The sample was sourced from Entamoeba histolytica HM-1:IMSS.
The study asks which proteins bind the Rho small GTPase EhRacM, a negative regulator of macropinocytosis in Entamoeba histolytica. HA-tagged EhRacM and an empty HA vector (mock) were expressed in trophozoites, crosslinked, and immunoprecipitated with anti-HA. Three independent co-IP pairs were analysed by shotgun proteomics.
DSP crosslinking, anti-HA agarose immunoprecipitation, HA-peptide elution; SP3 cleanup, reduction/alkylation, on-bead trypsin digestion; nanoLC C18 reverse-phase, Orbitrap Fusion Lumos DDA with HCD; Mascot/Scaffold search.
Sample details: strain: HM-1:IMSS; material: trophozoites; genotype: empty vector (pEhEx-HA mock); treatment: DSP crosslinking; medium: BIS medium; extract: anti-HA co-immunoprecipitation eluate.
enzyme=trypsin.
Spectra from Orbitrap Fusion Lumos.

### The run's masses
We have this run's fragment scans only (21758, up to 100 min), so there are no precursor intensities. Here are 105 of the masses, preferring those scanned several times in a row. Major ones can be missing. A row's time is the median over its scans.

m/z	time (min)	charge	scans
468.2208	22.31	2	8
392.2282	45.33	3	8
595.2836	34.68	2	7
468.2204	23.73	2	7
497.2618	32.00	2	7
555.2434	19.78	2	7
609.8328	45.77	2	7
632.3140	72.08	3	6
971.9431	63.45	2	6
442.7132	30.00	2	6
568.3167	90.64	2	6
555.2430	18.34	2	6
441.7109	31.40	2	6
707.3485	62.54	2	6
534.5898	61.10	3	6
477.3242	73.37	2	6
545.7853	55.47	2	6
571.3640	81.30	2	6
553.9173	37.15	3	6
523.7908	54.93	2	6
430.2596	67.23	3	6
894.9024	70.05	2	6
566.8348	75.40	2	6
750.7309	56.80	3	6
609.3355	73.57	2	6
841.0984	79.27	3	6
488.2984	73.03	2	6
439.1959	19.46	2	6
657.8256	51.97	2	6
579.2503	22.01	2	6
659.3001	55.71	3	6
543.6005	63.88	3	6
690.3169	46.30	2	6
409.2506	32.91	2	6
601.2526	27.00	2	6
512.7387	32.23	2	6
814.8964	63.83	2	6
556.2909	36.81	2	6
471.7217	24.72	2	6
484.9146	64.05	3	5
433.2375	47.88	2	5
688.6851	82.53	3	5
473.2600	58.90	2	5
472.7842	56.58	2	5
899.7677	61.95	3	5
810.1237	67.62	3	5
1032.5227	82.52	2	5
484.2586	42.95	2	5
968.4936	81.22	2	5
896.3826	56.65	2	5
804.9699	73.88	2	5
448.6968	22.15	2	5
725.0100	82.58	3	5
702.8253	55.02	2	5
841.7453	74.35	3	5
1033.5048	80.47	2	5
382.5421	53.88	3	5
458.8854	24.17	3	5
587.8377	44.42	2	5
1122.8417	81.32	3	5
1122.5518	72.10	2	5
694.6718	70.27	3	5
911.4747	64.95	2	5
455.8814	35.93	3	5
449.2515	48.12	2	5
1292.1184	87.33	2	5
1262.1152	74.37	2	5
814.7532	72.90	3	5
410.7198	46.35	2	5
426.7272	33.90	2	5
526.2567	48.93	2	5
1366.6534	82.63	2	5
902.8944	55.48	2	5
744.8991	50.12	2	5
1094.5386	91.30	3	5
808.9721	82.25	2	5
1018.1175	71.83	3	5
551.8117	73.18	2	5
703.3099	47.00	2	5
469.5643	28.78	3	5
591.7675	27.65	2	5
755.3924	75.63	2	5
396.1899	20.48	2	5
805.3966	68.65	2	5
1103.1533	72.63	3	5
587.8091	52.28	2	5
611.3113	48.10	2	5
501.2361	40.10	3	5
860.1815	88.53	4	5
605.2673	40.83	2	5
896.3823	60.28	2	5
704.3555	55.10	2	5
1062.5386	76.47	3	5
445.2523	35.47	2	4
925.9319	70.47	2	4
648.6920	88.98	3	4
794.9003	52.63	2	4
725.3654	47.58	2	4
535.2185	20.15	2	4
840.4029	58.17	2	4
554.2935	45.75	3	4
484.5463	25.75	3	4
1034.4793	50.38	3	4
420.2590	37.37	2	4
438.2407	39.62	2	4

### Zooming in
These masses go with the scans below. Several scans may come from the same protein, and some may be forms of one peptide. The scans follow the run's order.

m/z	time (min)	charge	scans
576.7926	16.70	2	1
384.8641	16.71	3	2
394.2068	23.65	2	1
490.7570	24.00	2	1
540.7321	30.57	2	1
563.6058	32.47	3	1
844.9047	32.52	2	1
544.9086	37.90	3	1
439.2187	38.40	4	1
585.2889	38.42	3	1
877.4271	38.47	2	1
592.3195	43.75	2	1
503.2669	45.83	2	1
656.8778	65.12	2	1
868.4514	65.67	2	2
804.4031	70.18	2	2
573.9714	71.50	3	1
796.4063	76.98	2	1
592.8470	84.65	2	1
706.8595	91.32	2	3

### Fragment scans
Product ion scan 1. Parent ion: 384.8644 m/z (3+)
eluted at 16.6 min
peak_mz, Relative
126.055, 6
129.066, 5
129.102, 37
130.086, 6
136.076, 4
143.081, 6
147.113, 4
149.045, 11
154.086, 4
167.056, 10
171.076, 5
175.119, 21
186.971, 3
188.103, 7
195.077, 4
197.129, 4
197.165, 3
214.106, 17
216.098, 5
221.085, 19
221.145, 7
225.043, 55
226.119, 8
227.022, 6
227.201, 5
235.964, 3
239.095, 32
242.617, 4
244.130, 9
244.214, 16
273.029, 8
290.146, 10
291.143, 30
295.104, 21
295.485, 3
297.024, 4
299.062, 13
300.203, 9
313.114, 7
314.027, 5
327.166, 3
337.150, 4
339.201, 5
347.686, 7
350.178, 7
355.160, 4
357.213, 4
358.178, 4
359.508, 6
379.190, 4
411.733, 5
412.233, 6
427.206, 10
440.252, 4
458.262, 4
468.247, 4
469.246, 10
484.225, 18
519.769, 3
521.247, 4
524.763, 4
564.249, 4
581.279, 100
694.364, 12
Peptide: NTDKLPGHDR
Certainty: 99%
Source protein: Malate dehydrogenase, putative (EHI_165350, C4M213)
Ions assigned:
y1	175.119
y2	290.146
y3	427.206
y3++	214.106
y4	484.225
y4++	242.617
y5	581.279
y5++	291.143
y6	694.364
y6++	347.686
y7++	411.733
y8++	469.246
y9++	519.769
b2	216.098
y5-NH3	564.249
b3-H2O	313.114
a2	188.103
precursor-NH3+++	379.190
internal DK	244.130
internal DKL	357.213
internal TDKL	458.262

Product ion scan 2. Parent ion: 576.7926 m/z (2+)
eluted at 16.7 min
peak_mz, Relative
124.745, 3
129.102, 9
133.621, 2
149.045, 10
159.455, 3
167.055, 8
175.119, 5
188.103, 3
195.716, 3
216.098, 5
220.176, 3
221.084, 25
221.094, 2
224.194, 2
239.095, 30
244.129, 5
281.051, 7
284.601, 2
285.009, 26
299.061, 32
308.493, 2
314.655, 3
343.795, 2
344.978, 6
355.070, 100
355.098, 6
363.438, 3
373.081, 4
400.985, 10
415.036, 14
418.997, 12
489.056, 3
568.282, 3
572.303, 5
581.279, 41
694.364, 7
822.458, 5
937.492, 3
Same neutral mass as scan 1, at another charge and at about the same time. The peaks in common include that scan's b2, y1, y5 and y6.
Peptide: NTDKLPGHDR
Certainty: 99%
Source protein: Malate dehydrogenase, putative (EHI_165350, C4M213)
Ions assigned:
y1	175.119
y5	581.279
y6	694.364
y7	822.458
y8	937.492
b2	216.098
b5	572.303
a2	188.103
precursor-NH3++	568.282

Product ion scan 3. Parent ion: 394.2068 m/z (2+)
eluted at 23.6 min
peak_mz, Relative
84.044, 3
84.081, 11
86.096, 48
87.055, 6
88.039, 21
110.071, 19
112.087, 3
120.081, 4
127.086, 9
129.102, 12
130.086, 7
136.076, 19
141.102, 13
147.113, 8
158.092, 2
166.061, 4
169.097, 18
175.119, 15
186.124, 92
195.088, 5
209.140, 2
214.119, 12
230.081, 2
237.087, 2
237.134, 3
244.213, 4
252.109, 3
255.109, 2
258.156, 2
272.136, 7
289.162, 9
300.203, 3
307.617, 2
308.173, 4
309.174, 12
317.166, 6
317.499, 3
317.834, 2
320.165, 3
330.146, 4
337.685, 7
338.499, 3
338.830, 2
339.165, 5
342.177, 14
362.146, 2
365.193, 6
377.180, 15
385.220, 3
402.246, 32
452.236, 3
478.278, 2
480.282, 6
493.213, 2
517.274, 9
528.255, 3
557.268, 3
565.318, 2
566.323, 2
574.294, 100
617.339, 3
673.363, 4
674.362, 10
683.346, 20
Peptide: NVGDINR
Certainty: 99%
Source protein: Malate dehydrogenase, putative (EHI_165350, C4M213)
Ions assigned:
y1	175.119
y2	289.162
y3	402.246
y4	517.274
y5	574.294
y6	673.363
b2	214.119
y1-NH3	158.092
y2-NH3	272.136
y3-NH3	385.220
y5-NH3	557.268
a1	87.055
a2	186.124
imm. L/I	86.096
imm. D	88.039
imm. R-NH3	112.087
Probable second peptide in the scan: IGHGIYK, charge 2, m/z 394.23; its peaks: y1 147.113, b3 308.173, b4 365.193, b5 478.278, y4 480.282, y5 617.339, y6 674.362

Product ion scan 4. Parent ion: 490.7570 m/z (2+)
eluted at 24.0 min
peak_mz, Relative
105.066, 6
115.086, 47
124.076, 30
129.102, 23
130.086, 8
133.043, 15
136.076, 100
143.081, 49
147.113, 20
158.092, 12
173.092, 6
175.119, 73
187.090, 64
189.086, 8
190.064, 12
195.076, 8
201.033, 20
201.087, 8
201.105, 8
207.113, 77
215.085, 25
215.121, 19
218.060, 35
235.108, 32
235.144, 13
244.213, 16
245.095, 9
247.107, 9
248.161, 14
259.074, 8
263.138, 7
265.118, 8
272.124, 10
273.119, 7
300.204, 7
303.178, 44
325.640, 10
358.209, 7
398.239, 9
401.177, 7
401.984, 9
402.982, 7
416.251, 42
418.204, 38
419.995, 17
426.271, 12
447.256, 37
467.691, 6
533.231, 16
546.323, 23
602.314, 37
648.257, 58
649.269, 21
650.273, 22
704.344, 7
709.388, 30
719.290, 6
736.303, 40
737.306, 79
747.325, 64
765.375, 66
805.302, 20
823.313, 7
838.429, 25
Peptide: AAEYVAQTK
Certainty: 99%
Source protein: TPR repeat protein (EHI_008710, C4M0N5)
Ions assigned:
y1	147.113
y2	248.161
y4	447.256
y5	546.323
y6	709.388
y7	838.429
b2	143.081
b3	272.124
y1-H2O	129.102
y1-NH3	130.086
y3-H2O	358.209
a2	115.086
imm. Y	136.076

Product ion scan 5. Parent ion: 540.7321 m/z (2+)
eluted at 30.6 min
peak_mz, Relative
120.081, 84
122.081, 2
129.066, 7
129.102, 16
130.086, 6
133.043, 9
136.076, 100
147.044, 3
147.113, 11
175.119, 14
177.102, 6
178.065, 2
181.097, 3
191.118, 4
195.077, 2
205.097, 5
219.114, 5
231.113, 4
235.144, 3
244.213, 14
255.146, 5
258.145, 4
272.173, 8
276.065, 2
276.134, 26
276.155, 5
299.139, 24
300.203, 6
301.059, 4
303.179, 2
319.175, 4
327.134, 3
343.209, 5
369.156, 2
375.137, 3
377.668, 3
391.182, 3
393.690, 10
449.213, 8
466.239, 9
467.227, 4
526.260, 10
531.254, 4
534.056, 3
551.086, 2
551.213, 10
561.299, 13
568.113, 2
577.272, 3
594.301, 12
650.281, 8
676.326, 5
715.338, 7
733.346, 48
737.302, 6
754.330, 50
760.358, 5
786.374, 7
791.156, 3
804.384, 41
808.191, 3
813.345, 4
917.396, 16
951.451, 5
Peptide: YYC[Carbamidomethyl]QYQR
Certainty: 99%
Source protein: TPR repeat protein (EHI_008710, C4M0N5)
Ions assigned:
y1	175.119
y2	303.179
y3	466.239
y4	594.301
y5	754.330
y5++	377.668
y6	917.396
b2	327.134
y3-NH3	449.213
y4-NH3	577.272
y5-NH3	737.302
y5-NH3++	369.156
a2	299.139
imm. C(cam)	133.043
imm. Y	136.076

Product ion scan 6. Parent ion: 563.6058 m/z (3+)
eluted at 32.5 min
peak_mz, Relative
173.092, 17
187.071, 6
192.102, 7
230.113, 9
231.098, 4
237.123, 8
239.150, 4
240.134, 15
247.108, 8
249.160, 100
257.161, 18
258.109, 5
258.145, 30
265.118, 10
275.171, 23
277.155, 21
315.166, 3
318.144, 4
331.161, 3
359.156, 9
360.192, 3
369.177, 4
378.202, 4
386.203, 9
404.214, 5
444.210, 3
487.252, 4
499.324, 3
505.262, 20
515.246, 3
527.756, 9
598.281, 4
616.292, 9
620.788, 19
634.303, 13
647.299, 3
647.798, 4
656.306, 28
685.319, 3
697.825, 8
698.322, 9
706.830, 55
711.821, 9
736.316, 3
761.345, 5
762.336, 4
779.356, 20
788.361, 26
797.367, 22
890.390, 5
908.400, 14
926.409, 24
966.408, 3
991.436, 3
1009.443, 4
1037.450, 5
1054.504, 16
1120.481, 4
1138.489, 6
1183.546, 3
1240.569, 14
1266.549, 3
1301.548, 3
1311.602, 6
Peptide: IYTAGEKEYETEQK
Certainty: 99%
Source protein: Malate dehydrogenase, putative (EHI_165350, C4M213)
Ions assigned:
y2	275.171
y3	404.214
y4	505.262
y5	634.303
y6	797.367
y7	926.409
y8	1054.504
y8++	527.756
y9	1183.546
y10	1240.569
y10++	620.788
y11	1311.602
y11++	656.306
y12++	706.830
y13++	788.361
b2	277.155
b3	378.202
y2-H2O	257.161
y2-NH3	258.145
y3-H2O	386.203
y4-H2O	487.252
y5-H2O	616.292
y6-H2O	779.356
y7-H2O	908.400
y11-H2O++	647.299
y11-NH3++	647.798
y12-H2O++	697.825
y12-NH3++	698.322
b3-H2O	360.192
a2	249.160
internal TA	173.092
internal GE	187.071
internal TAG	230.113
internal ET	231.098
internal YT-CO	237.123
internal YT-H2O	247.108
internal EQ	258.109
internal YT	265.118
internal GEK	315.166
internal TEQ	359.156
internal GEKE	444.210

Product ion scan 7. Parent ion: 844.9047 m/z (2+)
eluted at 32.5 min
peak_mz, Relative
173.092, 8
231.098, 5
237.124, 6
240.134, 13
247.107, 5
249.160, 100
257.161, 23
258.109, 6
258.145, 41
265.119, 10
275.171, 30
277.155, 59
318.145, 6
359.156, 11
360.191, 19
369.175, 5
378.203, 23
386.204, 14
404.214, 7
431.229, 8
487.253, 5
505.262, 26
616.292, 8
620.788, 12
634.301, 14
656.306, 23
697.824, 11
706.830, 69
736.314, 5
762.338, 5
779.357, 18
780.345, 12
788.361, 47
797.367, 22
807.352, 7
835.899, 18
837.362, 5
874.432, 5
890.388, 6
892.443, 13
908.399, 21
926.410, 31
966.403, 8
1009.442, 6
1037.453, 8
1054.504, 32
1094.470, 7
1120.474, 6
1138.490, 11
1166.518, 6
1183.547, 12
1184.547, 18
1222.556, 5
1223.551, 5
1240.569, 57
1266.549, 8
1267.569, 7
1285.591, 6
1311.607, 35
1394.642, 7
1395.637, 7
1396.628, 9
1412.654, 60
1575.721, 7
The same neutral mass as scan 6, at another charge and at about the same time. Recurring here: that scan's y8, y9, y10, y10++, y11, y11++, y12++ and y13++.
Peptide: IYTAGEKEYETEQK
Certainty: 99%
Source protein: Malate dehydrogenase, putative (EHI_165350, C4M213)
Ions assigned:
y2	275.171
y3	404.214
y4	505.262
y5	634.301
y6	797.367
y7	926.410
y8	1054.504
y9	1183.547
y10	1240.569
y10++	620.788
y11	1311.607
y11++	656.306
y12	1412.654
y12++	706.830
y13	1575.721
y13++	788.361
b2	277.155
b3	378.203
b8	892.443
b10	1184.547
b11	1285.591
y2-H2O	257.161
y2-NH3	258.145
y3-H2O	386.204
y4-H2O	487.253
y5-H2O	616.292
y6-H2O	779.357
y6-NH3	780.345
y7-H2O	908.399
y10-H2O	1222.556
y10-NH3	1223.551
y12-H2O	1394.642
y12-NH3	1395.637
y12-H2O++	697.824
b3-H2O	360.191
b4-H2O	431.229
b8-H2O	874.432
b12-H2O	1396.628
a2	249.160
precursor-H2O++	835.899
internal TA	173.092
internal ET	231.098
internal YT-CO	237.124
internal YT-H2O	247.107
internal EQ	258.109
internal YT	265.119
internal TEQ	359.156

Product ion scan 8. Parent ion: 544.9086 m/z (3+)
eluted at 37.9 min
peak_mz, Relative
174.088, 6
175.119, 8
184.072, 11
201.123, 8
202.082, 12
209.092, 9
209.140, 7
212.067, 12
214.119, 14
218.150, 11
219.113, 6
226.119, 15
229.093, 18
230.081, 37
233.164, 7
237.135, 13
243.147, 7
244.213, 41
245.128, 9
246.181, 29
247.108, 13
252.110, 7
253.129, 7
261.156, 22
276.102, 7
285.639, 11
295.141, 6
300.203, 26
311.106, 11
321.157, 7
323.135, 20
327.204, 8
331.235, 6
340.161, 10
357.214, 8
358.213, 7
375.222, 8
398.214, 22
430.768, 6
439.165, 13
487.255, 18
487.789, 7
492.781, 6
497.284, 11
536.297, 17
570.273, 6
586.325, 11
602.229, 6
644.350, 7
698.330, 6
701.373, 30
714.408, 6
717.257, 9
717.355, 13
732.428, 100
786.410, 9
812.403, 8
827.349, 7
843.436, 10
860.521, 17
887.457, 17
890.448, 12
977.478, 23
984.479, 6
Peptide: YM[Oxidation]QYDSQGFVHNK
Certainty: 99%
Source protein: TPR repeat protein (EHI_008710, C4M0N5)
Ions assigned:
y2	261.156
y3	398.214
y4	497.284
y5	644.350
y6	701.373
b2	311.106
b3	439.165
b4	602.229
b5	717.257
y2-H2O	243.147
y7-NH3	812.403
b2-CH4SO	247.108
Probable second peptide in the scan: NNKPFIEVK, charge 2, m/z 544.81; its peaks: b2 229.093, y2 246.181, y3 375.222, y6 732.428, b7 843.436, y7 860.521

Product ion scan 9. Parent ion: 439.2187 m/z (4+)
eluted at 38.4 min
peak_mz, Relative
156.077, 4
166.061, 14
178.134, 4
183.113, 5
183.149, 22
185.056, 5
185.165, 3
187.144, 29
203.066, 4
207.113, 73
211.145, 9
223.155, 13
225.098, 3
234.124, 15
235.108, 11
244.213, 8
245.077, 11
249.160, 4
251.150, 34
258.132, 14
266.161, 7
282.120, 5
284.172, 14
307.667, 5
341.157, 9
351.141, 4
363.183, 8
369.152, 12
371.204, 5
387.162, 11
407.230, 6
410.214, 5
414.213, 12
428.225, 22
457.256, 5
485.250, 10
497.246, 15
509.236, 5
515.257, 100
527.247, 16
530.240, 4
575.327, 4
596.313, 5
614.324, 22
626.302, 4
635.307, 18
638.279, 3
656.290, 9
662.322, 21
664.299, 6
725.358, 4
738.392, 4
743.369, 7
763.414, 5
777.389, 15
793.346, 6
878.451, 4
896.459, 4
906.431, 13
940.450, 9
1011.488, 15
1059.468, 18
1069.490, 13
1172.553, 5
Peptide: AYLHPLGGSDEVSGSHK
Certainty: 99%
Source protein: Malate dehydrogenase, putative (EHI_165350, C4M213)
Ions assigned:
y2	284.172
y3	371.204
y4	428.225
y5	515.257
y5++	258.132
y6	614.324
y6++	307.667
y7	743.369
y11	1059.468
y11++	530.240
y12	1172.553
y13++	635.307
b2	235.108
b4	485.250
b9	896.459
b10	1011.488
y2-H2O	266.161
y4-H2O	410.214
y5-H2O	497.246
y6-H2O	596.313
y7-H2O	725.358
y7-H2O++	363.183
y13-H2O++	626.302
b4-H2O++	234.124
b9-H2O	878.451
a2	207.113
a4	457.256
internal PL-CO	183.149
internal SD-H2O	185.056
internal SD	203.066
internal PL	211.145
internal LH-CO	223.155
internal SH	225.098
internal DE	245.077
internal LH	251.150
internal GSH	282.120
internal SGSH	369.152
internal YLH	414.213
internal PLGGSD	527.247

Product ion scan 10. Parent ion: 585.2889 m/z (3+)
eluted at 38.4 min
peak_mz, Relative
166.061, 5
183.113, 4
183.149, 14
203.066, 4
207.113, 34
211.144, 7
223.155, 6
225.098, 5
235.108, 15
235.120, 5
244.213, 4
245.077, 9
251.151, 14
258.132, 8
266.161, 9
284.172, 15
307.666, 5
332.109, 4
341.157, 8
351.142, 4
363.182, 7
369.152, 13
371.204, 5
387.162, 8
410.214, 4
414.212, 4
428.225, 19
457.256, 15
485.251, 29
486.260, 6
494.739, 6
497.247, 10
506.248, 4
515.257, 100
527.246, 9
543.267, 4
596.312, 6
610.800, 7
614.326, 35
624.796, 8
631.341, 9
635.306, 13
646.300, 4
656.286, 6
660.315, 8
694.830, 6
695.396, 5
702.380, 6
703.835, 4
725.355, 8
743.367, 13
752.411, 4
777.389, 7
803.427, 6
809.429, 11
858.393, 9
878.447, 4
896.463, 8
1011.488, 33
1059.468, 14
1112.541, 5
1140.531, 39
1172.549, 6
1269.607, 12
The same neutral mass as scan 9, in a different charge state and at about the same time. The peaks in common include that scan's y5, y5++, y6, y6++, y7, y11, y12 and y13++.
Peptide: AYLHPLGGSDEVSGSHK
Certainty: 99%
Source protein: Malate dehydrogenase, putative (EHI_165350, C4M213)
Ions assigned:
y2	284.172
y3	371.204
y4	428.225
y5	515.257
y5++	258.132
y6	614.326
y6++	307.666
y7	743.367
y8	858.393
y11	1059.468
y12	1172.549
y13	1269.607
y13++	635.306
y14++	703.835
b2	235.108
b4	485.251
b7	752.411
b8	809.429
b9	896.463
b10	1011.488
b10++	506.248
b11	1140.531
y2-H2O	266.161
y4-H2O	410.214
y5-H2O	497.247
y6-H2O	596.312
y7-H2O	725.355
y7-H2O++	363.182
y14-H2O++	694.830
b9-H2O	878.447
a2	207.113
a4	457.256
a11	1112.541
internal PL-CO	183.149
internal SD	203.066
internal PL	211.144
internal LH-CO	223.155
internal SH	225.098
internal HP	235.120
internal DE	245.077
internal LH	251.151
internal SDE	332.109
internal SGSH	369.152
internal YLH	414.212
internal PLGGSD	527.246

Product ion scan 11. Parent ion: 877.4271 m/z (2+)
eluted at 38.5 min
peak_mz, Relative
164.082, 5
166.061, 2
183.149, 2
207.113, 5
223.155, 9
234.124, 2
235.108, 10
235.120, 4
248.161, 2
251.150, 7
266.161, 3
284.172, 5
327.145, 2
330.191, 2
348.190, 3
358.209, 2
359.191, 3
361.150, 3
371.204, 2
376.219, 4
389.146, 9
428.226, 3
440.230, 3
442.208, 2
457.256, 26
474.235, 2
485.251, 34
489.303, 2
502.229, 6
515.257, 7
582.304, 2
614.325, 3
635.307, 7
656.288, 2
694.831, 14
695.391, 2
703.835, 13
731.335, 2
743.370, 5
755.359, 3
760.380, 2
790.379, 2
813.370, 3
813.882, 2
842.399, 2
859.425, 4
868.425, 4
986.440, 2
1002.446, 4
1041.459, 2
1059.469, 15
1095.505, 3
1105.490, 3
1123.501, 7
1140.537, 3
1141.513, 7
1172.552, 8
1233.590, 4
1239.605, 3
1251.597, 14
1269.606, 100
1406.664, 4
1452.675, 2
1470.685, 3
Same neutral mass as scan 10, at another charge and at about the same time. Shared peaks include scan 10's y5, y6, y7, y11, y12, y13, y13++ and y14++.
Peptide: AYLHPLGGSDEVSGSHK
Certainty: 99%
Source protein: Malate dehydrogenase, putative (EHI_165350, C4M213)
Ions assigned:
y2	284.172
y3	371.204
y4	428.226
y5	515.257
y6	614.325
y7	743.370
y10	1002.446
y11	1059.469
y12	1172.552
y13	1269.606
y13++	635.307
y14	1406.664
y14++	703.835
y15++	760.380
b2	235.108
b3	348.190
b4	485.251
b5	582.304
b6	695.391
b11	1140.537
b12	1239.605
b15	1470.685
y2-H2O	266.161
y11-H2O	1041.459
y13-H2O	1251.597
y14-H2O++	694.831
b15-H2O	1452.675
a2	207.113
a4	457.256
precursor-H2O++	868.425
internal LH-CO	223.155
internal HP	235.120
internal LH	251.150

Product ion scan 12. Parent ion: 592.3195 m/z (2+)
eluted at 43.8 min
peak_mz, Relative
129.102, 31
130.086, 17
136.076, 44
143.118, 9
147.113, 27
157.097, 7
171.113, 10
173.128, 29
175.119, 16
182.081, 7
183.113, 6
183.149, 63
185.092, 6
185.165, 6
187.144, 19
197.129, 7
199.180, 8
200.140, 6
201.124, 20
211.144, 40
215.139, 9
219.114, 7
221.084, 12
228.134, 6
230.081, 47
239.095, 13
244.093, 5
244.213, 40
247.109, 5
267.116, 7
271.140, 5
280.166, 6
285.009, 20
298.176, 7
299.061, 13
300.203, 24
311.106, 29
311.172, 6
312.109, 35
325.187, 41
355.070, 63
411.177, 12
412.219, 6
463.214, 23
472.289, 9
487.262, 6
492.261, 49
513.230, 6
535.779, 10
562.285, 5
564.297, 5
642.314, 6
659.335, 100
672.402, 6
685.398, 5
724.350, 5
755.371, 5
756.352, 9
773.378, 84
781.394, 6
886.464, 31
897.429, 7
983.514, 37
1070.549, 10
Peptide: ISPLNPVNSDK
Certainty: 99%
Source protein: TPR repeat protein (EHI_008710, C4M0N5)
Ions assigned:
y1	147.113
y4	463.214
y5	562.285
y6	659.335
y7	773.378
y8	886.464
y9	983.514
y9++	492.261
y10	1070.549
y10++	535.779
b2	201.124
b3	298.176
y1-H2O	129.102
y1-NH3	130.086
y6-NH3	642.314
y7-H2O	755.371
y7-NH3	756.352
b2-H2O	183.113
b3-H2O	280.166
a2	173.128
internal NPV	311.172
internal PLN	325.187
internal SPLN	412.219
internal PVNSD	513.230

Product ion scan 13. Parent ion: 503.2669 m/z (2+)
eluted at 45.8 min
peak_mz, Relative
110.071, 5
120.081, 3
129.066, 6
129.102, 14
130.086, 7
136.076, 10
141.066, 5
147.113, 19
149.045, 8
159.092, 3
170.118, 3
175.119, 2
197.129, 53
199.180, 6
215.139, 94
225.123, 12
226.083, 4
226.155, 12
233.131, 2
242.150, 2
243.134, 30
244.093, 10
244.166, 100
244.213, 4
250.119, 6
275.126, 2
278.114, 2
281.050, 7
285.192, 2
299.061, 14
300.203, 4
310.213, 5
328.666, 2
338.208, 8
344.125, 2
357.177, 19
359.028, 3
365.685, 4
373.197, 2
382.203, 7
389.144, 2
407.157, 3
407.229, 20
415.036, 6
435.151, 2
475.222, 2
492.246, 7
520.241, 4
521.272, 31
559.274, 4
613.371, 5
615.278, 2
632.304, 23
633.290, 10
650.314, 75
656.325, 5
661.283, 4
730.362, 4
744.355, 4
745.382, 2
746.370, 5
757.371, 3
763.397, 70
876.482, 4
Peptide: ELLENYPK
Certainty: 99%
Source protein: Malate dehydrogenase, putative (EHI_165350, C4M213)
Ions assigned:
y1	147.113
y2	244.166
y3	407.229
y4	521.272
y5	650.314
y6	763.397
y6++	382.203
y7	876.482
b2	243.134
y1-H2O	129.102
y1-NH3	130.086
y2-H2O	226.155
y5-H2O	632.304
y5-NH3	633.290
y6-H2O	745.382
y6-NH3	746.370
y6-H2O++	373.197
b2-H2O	225.123
b3-H2O	338.208
b6-H2O	744.355
a2	215.139
internal EN-H2O	226.083
internal EN	244.093
internal NY-CO	250.119
internal NY	278.114
internal LEN	357.177
internal ENY-H2O	389.144
internal ENY	407.157
internal LENY	520.241
imm. Y	136.076

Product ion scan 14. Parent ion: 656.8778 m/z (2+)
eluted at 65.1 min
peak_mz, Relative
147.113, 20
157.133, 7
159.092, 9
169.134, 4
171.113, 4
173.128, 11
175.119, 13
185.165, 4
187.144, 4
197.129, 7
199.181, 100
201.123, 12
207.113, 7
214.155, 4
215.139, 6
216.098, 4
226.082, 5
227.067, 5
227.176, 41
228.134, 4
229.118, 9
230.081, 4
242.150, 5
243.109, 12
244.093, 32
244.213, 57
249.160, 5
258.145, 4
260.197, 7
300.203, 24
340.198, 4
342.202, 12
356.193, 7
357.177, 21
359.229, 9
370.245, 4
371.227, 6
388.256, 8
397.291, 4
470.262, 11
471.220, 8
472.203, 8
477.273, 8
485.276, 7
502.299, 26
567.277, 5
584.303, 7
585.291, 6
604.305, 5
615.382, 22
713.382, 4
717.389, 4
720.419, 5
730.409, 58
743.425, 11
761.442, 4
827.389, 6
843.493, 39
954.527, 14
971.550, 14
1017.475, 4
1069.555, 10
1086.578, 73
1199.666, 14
Peptide: ILDQIDINQLK
Certainty: 99%
Source protein: TPR repeat protein (EHI_008710, C4M0N5)
Ions assigned:
y1	147.113
y2	260.197
y3	388.256
y4	502.299
y5	615.382
y6	730.409
y7	843.493
y8	971.550
y9	1086.578
y10	1199.666
b2	227.176
b3	342.202
b4	470.262
y3-H2O	370.245
y3-NH3	371.227
y4-NH3	485.276
y6-NH3	713.382
y8-NH3	954.527
y8-H2O++	477.273
y9-NH3	1069.555
a2	199.181
internal LD-CO	201.123
internal QI-CO	214.155
internal DQ-CO	216.098
internal IN	228.134
internal LD	229.118
internal QI	242.150
internal NQ	243.109
internal DQ	244.093
internal INQ	356.193
internal LDQ	357.177
internal DINQ	471.220
internal DQID	472.203

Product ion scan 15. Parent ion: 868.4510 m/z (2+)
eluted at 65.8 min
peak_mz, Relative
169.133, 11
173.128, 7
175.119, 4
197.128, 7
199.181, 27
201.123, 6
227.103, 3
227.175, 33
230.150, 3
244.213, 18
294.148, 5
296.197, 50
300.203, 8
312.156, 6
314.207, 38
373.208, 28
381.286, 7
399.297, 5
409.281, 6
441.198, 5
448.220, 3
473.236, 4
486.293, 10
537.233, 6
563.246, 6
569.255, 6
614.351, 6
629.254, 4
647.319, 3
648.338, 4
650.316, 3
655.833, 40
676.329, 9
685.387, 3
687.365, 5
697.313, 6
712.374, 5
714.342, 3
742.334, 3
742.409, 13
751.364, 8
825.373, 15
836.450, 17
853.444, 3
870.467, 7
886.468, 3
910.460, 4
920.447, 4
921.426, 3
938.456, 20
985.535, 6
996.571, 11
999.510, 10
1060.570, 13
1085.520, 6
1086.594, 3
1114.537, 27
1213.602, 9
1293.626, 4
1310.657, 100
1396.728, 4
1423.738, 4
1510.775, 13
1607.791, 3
Peptide: KFGDDLPLVTINEM[Oxidation]K
Certainty: 90%
Source protein: Malate dehydrogenase, putative (EHI_165350, C4M213)
Ions assigned:
y2	294.148
y4	537.233
y5	650.316
y6	751.364
y9	1060.570
y14	1607.791
b4	448.220
b5	563.246
b6	676.329
b8	886.468
b9	985.535
y2-CH4SO	230.150
y4-CH4SO	473.236
y6-CH4SO	687.365
y9-CH4SO	996.571
y13-CH4SO	1396.728
a6	648.338
precursor-CH4SO++	836.450
Probable second peptide in the scan: LLSLPVDEQGAQLPEK, charge 2, m/z 868.97; its peaks: b2 227.175, b3 314.207, y3 373.208, y4 486.293, y5 614.351, y6 685.387, y7 742.409, y8 870.467, y9 999.510, y10 1114.537, y11 1213.602, y12 1310.657, y13 1423.738, y14 1510.775

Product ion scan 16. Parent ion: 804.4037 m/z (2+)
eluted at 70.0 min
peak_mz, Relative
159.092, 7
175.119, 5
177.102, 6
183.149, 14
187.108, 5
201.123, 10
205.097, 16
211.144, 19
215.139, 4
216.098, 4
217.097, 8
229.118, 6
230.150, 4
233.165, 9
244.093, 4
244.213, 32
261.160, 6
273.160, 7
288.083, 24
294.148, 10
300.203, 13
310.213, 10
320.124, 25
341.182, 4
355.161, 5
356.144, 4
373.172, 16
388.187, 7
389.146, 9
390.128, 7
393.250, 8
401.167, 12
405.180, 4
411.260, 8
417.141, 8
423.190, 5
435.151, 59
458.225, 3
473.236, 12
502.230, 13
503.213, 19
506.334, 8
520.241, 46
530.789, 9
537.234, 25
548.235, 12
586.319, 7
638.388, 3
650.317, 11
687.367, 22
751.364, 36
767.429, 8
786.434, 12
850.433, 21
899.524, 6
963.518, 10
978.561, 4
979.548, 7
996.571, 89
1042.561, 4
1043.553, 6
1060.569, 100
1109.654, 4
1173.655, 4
Compared with scan 15, the neutral mass is about 128.09 Da lighter. Shared peaks include scan 15's y2, y4, y5, y6 and y9. Shifted by that mass: scan 15's b4 to 320.124 (b3 here), b5 to 435.151 (b4 here), b6 to 548.235 (b5 here).
Peptide: FGDDLPLVTINEM[Oxidation]K
Certainty: 99%
Source protein: Malate dehydrogenase, putative (EHI_165350, C4M213)
Ions assigned:
y2	294.148
y3	423.190
y4	537.234
y5	650.317
y6	751.364
y7	850.433
y8	963.518
y9	1060.569
y9++	530.789
y10	1173.655
b2	205.097
b3	320.124
b4	435.151
b5	548.235
y2-CH4SO	230.150
y3-H2O	405.180
y4-CH4SO	473.236
y5-CH4SO	586.319
y6-CH4SO	687.367
y7-CH4SO	786.434
y8-CH4SO	899.524
y9-CH4SO	996.571
y9-H2O	1042.561
y9-NH3	1043.553
y10-CH4SO	1109.654
b4-H2O	417.141
a2	177.102
a5	520.241
internal LP-CO	183.149
internal VT	201.123
internal LP	211.144
internal TI	215.139
internal NE-CO	216.098
internal DL	229.118
internal NE	244.093
internal GDD	288.083
internal PLV	310.213
internal GDDL	401.167
internal PLVT	411.260
internal TINE	458.225
internal PLVTIN	638.388

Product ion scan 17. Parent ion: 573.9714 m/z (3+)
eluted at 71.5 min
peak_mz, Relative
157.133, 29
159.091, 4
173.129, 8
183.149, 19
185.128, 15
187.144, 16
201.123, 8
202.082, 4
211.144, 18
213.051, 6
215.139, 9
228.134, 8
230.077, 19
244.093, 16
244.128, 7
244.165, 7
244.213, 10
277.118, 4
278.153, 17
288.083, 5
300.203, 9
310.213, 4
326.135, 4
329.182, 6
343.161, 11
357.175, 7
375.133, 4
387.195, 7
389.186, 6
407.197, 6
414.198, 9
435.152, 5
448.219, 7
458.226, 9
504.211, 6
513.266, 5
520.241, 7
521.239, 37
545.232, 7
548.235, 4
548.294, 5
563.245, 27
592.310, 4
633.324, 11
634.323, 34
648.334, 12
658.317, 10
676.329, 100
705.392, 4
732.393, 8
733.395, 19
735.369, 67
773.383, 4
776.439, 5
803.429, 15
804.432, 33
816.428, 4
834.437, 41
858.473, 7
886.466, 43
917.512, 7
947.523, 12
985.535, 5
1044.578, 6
Against scan 15, the neutral mass is about 16.00 Da lighter. The peaks in common include that scan's b4, b5, b6, b8 and b9. Shifted by that mass: scan 15's y2 to 278.153, y4 to 521.239, y5 to 634.323, y6 to 735.369, y9 to 1044.578.
Peptide: KFGDDLPLVTINEMK
Certainty: 99%
Source protein: Malate dehydrogenase, putative (EHI_165350, C4M213)
Ions assigned:
y2	278.153
y3	407.197
y4	521.239
y5	634.323
y6	735.369
y7	834.437
y8	947.523
y9	1044.578
b4	448.219
b5	563.245
b6	676.329
b7	773.383
b7++	387.195
b8	886.466
b9	985.535
y3-H2O	389.186
y4-NH3	504.211
y7-H2O	816.428
b5-H2O	545.232
b6-H2O	658.317
a6	648.334
a8	858.473
internal VT-CO	173.129
internal LP-CO	183.149
internal TI-CO	187.144
internal VT	201.123
internal LP	211.144
internal TI	215.139
internal IN	228.134
internal NE	244.093
internal GDD	288.083
internal PLV	310.213
internal TIN	329.182
internal INE	357.175
internal NEM	375.133
internal FGDD	435.152
internal TINE	458.226

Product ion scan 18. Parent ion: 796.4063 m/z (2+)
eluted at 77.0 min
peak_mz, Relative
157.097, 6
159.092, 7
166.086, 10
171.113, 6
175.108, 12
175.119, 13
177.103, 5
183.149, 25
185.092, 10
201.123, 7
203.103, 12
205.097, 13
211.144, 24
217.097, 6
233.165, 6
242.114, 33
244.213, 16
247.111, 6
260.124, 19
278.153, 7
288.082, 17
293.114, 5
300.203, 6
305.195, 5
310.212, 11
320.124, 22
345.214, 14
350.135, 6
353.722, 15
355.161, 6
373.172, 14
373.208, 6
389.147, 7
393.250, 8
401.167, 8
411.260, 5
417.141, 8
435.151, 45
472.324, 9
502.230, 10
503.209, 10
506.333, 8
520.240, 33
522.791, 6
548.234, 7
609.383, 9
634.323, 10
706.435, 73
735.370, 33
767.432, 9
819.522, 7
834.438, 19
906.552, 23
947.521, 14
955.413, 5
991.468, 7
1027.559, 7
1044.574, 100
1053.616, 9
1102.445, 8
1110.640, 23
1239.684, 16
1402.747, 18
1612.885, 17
Against scan 16, the neutral mass is about 15.99 Da lighter. Shared peaks include scan 16's b2, b3, b4 and b5. Moved by the same mass: that scan's y2 to 278.153, y5 to 634.323, y6 to 735.370, y7 to 834.438, y8 to 947.521.
Peptide: FGDDLPLVTINEMK
Certainty: 99%
Source protein: Malate dehydrogenase, putative (EHI_165350, C4M213)
Ions assigned:
y2	278.153
y5	634.323
y6	735.370
y7	834.438
y8	947.521
y9	1044.574
y9++	522.791
b2	205.097
b3	320.124
b4	435.151
b5	548.234
b4-H2O	417.141
a2	177.103
a5	520.240
internal GDD	288.082
internal PLV	310.212
internal GDDL	401.167
internal PLVT	411.260
Probable second peptide in the scan: TTGIVM[Oxidation]DSGDGVSHTVPIYEGFSLPHAILR, charge 4, m/z 797.15; its peaks: y1 175.119, b2 203.103, b3 260.124, b4 373.208, y4 472.324, y5 609.383, y6 706.435, y7 819.522, y8 906.552, y9 1053.616, y10 1110.640, y11 1239.684, y12 1402.747, y14 1612.885

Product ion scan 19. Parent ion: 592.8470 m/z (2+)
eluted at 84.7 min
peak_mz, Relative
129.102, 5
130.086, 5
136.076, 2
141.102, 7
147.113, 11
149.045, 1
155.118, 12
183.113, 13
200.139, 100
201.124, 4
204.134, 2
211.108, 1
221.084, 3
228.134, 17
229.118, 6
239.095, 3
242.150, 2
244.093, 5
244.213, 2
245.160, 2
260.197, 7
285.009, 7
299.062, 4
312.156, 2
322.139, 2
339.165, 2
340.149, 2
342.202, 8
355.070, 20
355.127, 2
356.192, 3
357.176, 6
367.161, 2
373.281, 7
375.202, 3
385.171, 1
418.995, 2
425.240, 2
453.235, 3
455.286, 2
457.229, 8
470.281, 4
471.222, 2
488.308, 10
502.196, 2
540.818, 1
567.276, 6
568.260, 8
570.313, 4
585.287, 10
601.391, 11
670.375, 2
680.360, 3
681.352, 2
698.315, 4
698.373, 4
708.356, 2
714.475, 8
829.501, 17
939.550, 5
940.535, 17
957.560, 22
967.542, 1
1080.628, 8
Peptide: NIQDILDIIK
Certainty: 99%
Source protein: TPR repeat protein (EHI_008710, C4M0N5)
Ions assigned:
y1	147.113
y2	260.197
y3	373.281
y4	488.308
y5	601.391
y6	714.475
y7	829.501
y8	957.560
b2	228.134
b3	356.192
b4	471.222
y1-H2O	129.102
y1-NH3	130.086
y8-H2O	939.550
y8-NH3	940.535
y8-H2O++	470.281
b2-NH3	211.108
b3-NH3	339.165
b5-NH3	567.276
b6-NH3	680.360
a2	200.139
internal DI-CO	201.124
internal DI	229.118
internal IQ	242.150
internal QD	244.093
internal DIL	342.202
internal IQD	357.176
internal ILDI	455.286
internal DILD	457.229

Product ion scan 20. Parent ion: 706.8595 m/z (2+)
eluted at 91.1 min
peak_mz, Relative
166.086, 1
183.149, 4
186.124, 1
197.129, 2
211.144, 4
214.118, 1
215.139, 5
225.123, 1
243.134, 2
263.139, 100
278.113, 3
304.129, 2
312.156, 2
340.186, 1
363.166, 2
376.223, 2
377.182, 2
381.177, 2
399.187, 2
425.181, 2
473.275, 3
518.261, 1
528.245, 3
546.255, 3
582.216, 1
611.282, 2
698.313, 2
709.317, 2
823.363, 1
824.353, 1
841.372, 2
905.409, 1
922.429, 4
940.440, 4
Peptide: ELSSFYNVPLPF
Certainty: 99%
Source protein: Malate dehydrogenase, putative (EHI_165350, C4M213)
Ions assigned:
y1	166.086
y2	263.139
y3	376.223
y4	473.275
b2	243.134
b7	841.372
b8	940.440
b2-H2O	225.123
b3-H2O	312.156
b4-H2O	399.187
b5-H2O	546.255
b6-H2O	709.317
b7-H2O	823.363
b7-NH3	824.353
b8-H2O	922.429
a2	215.139
internal PL-CO	183.149
internal NV-CO	186.124
internal VP	197.129
internal PL	211.144
internal NV	214.118
internal YN	278.113
internal YNV	377.182
internal FYN	425.181

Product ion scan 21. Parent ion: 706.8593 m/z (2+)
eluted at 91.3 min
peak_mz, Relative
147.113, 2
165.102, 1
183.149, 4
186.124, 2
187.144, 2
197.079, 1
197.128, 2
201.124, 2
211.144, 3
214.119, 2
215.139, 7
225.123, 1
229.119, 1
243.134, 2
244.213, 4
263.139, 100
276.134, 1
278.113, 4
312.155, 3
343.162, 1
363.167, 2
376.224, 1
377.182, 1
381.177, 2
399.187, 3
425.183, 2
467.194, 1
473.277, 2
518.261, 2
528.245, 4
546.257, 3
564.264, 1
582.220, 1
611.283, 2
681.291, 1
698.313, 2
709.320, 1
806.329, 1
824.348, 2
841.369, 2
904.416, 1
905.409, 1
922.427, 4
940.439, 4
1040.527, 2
The same precursor as scan 20 and at about the same time. Shared peaks include that scan's b2, b7, b8, y2, y3 and y4.
Peptide: ELSSFYNVPLPF
Certainty: 99%
Source protein: Malate dehydrogenase, putative (EHI_165350, C4M213)
Ions assigned:
y2	263.139
y3	376.224
y4	473.277
b2	243.134
b5	564.264
b7	841.369
b8	940.439
b2-H2O	225.123
b3-H2O	312.155
b4-H2O	399.187
b5-H2O	546.257
b6-H2O	709.320
b7-NH3	824.348
b8-H2O	922.427
a2	215.139
internal PL-CO	183.149
internal NV-CO	186.124
internal VP	197.128
internal LS	201.124
internal PL	211.144
internal NV	214.119
internal YN	278.113
internal YNV	377.182
internal FYN	425.183

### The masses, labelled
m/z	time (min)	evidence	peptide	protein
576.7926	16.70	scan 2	NTDKLPGHDR	Malate dehydrogenase, putative (C4M213)
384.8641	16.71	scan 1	NTDKLPGHDR	Malate dehydrogenase, putative (C4M213)
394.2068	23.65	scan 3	NVGDINR	Malate dehydrogenase, putative (C4M213)
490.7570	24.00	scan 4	AAEYVAQTK	TPR repeat protein (C4M0N5)
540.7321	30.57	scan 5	YYC[Carbamidomethyl]QYQR	TPR repeat protein (C4M0N5)
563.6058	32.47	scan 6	IYTAGEKEYETEQK	Malate dehydrogenase, putative (C4M213)
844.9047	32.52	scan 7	IYTAGEKEYETEQK	Malate dehydrogenase, putative (C4M213)
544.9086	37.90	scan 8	YM[Oxidation]QYDSQGFVHNK	TPR repeat protein (C4M0N5)
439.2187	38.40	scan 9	AYLHPLGGSDEVSGSHK	Malate dehydrogenase, putative (C4M213)
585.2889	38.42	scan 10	AYLHPLGGSDEVSGSHK	Malate dehydrogenase, putative (C4M213)
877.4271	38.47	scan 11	AYLHPLGGSDEVSGSHK	Malate dehydrogenase, putative (C4M213)
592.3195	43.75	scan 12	ISPLNPVNSDK	TPR repeat protein (C4M0N5)
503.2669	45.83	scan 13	ELLENYPK	Malate dehydrogenase, putative (C4M213)
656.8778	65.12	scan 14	ILDQIDINQLK	TPR repeat protein (C4M0N5)
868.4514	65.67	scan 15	KFGDDLPLVTINEM[Oxidation]K	Malate dehydrogenase, putative (C4M213)
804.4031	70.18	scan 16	FGDDLPLVTINEM[Oxidation]K	Malate dehydrogenase, putative (C4M213)
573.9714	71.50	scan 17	KFGDDLPLVTINEMK	Malate dehydrogenase, putative (C4M213)
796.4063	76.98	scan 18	FGDDLPLVTINEMK	Malate dehydrogenase, putative (C4M213)
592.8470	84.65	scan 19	NIQDILDIIK	TPR repeat protein (C4M0N5)
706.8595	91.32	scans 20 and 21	ELSSFYNVPLPF	Malate dehydrogenase, putative (C4M213)

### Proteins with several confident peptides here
- Scans 1, 2, 3, 6, 7, 9, 10, 11, 13, 15, 16, 17, 18, 20 and 21: 8 peptides of Malate dehydrogenase, putative (EHI_165350, C4M213). These scans cover residues 220-227, 230-246, 303-309, 313-336 and 339-365 of its 365 residues.
- Scans 4, 5, 8, 12, 14 and 19: 6 peptides of TPR repeat protein (EHI_008710, C4M0N5). These scans cover residues 13-23, 97-107, 187-195, 574-586, 680-686 and 714-723 of its 917 residues.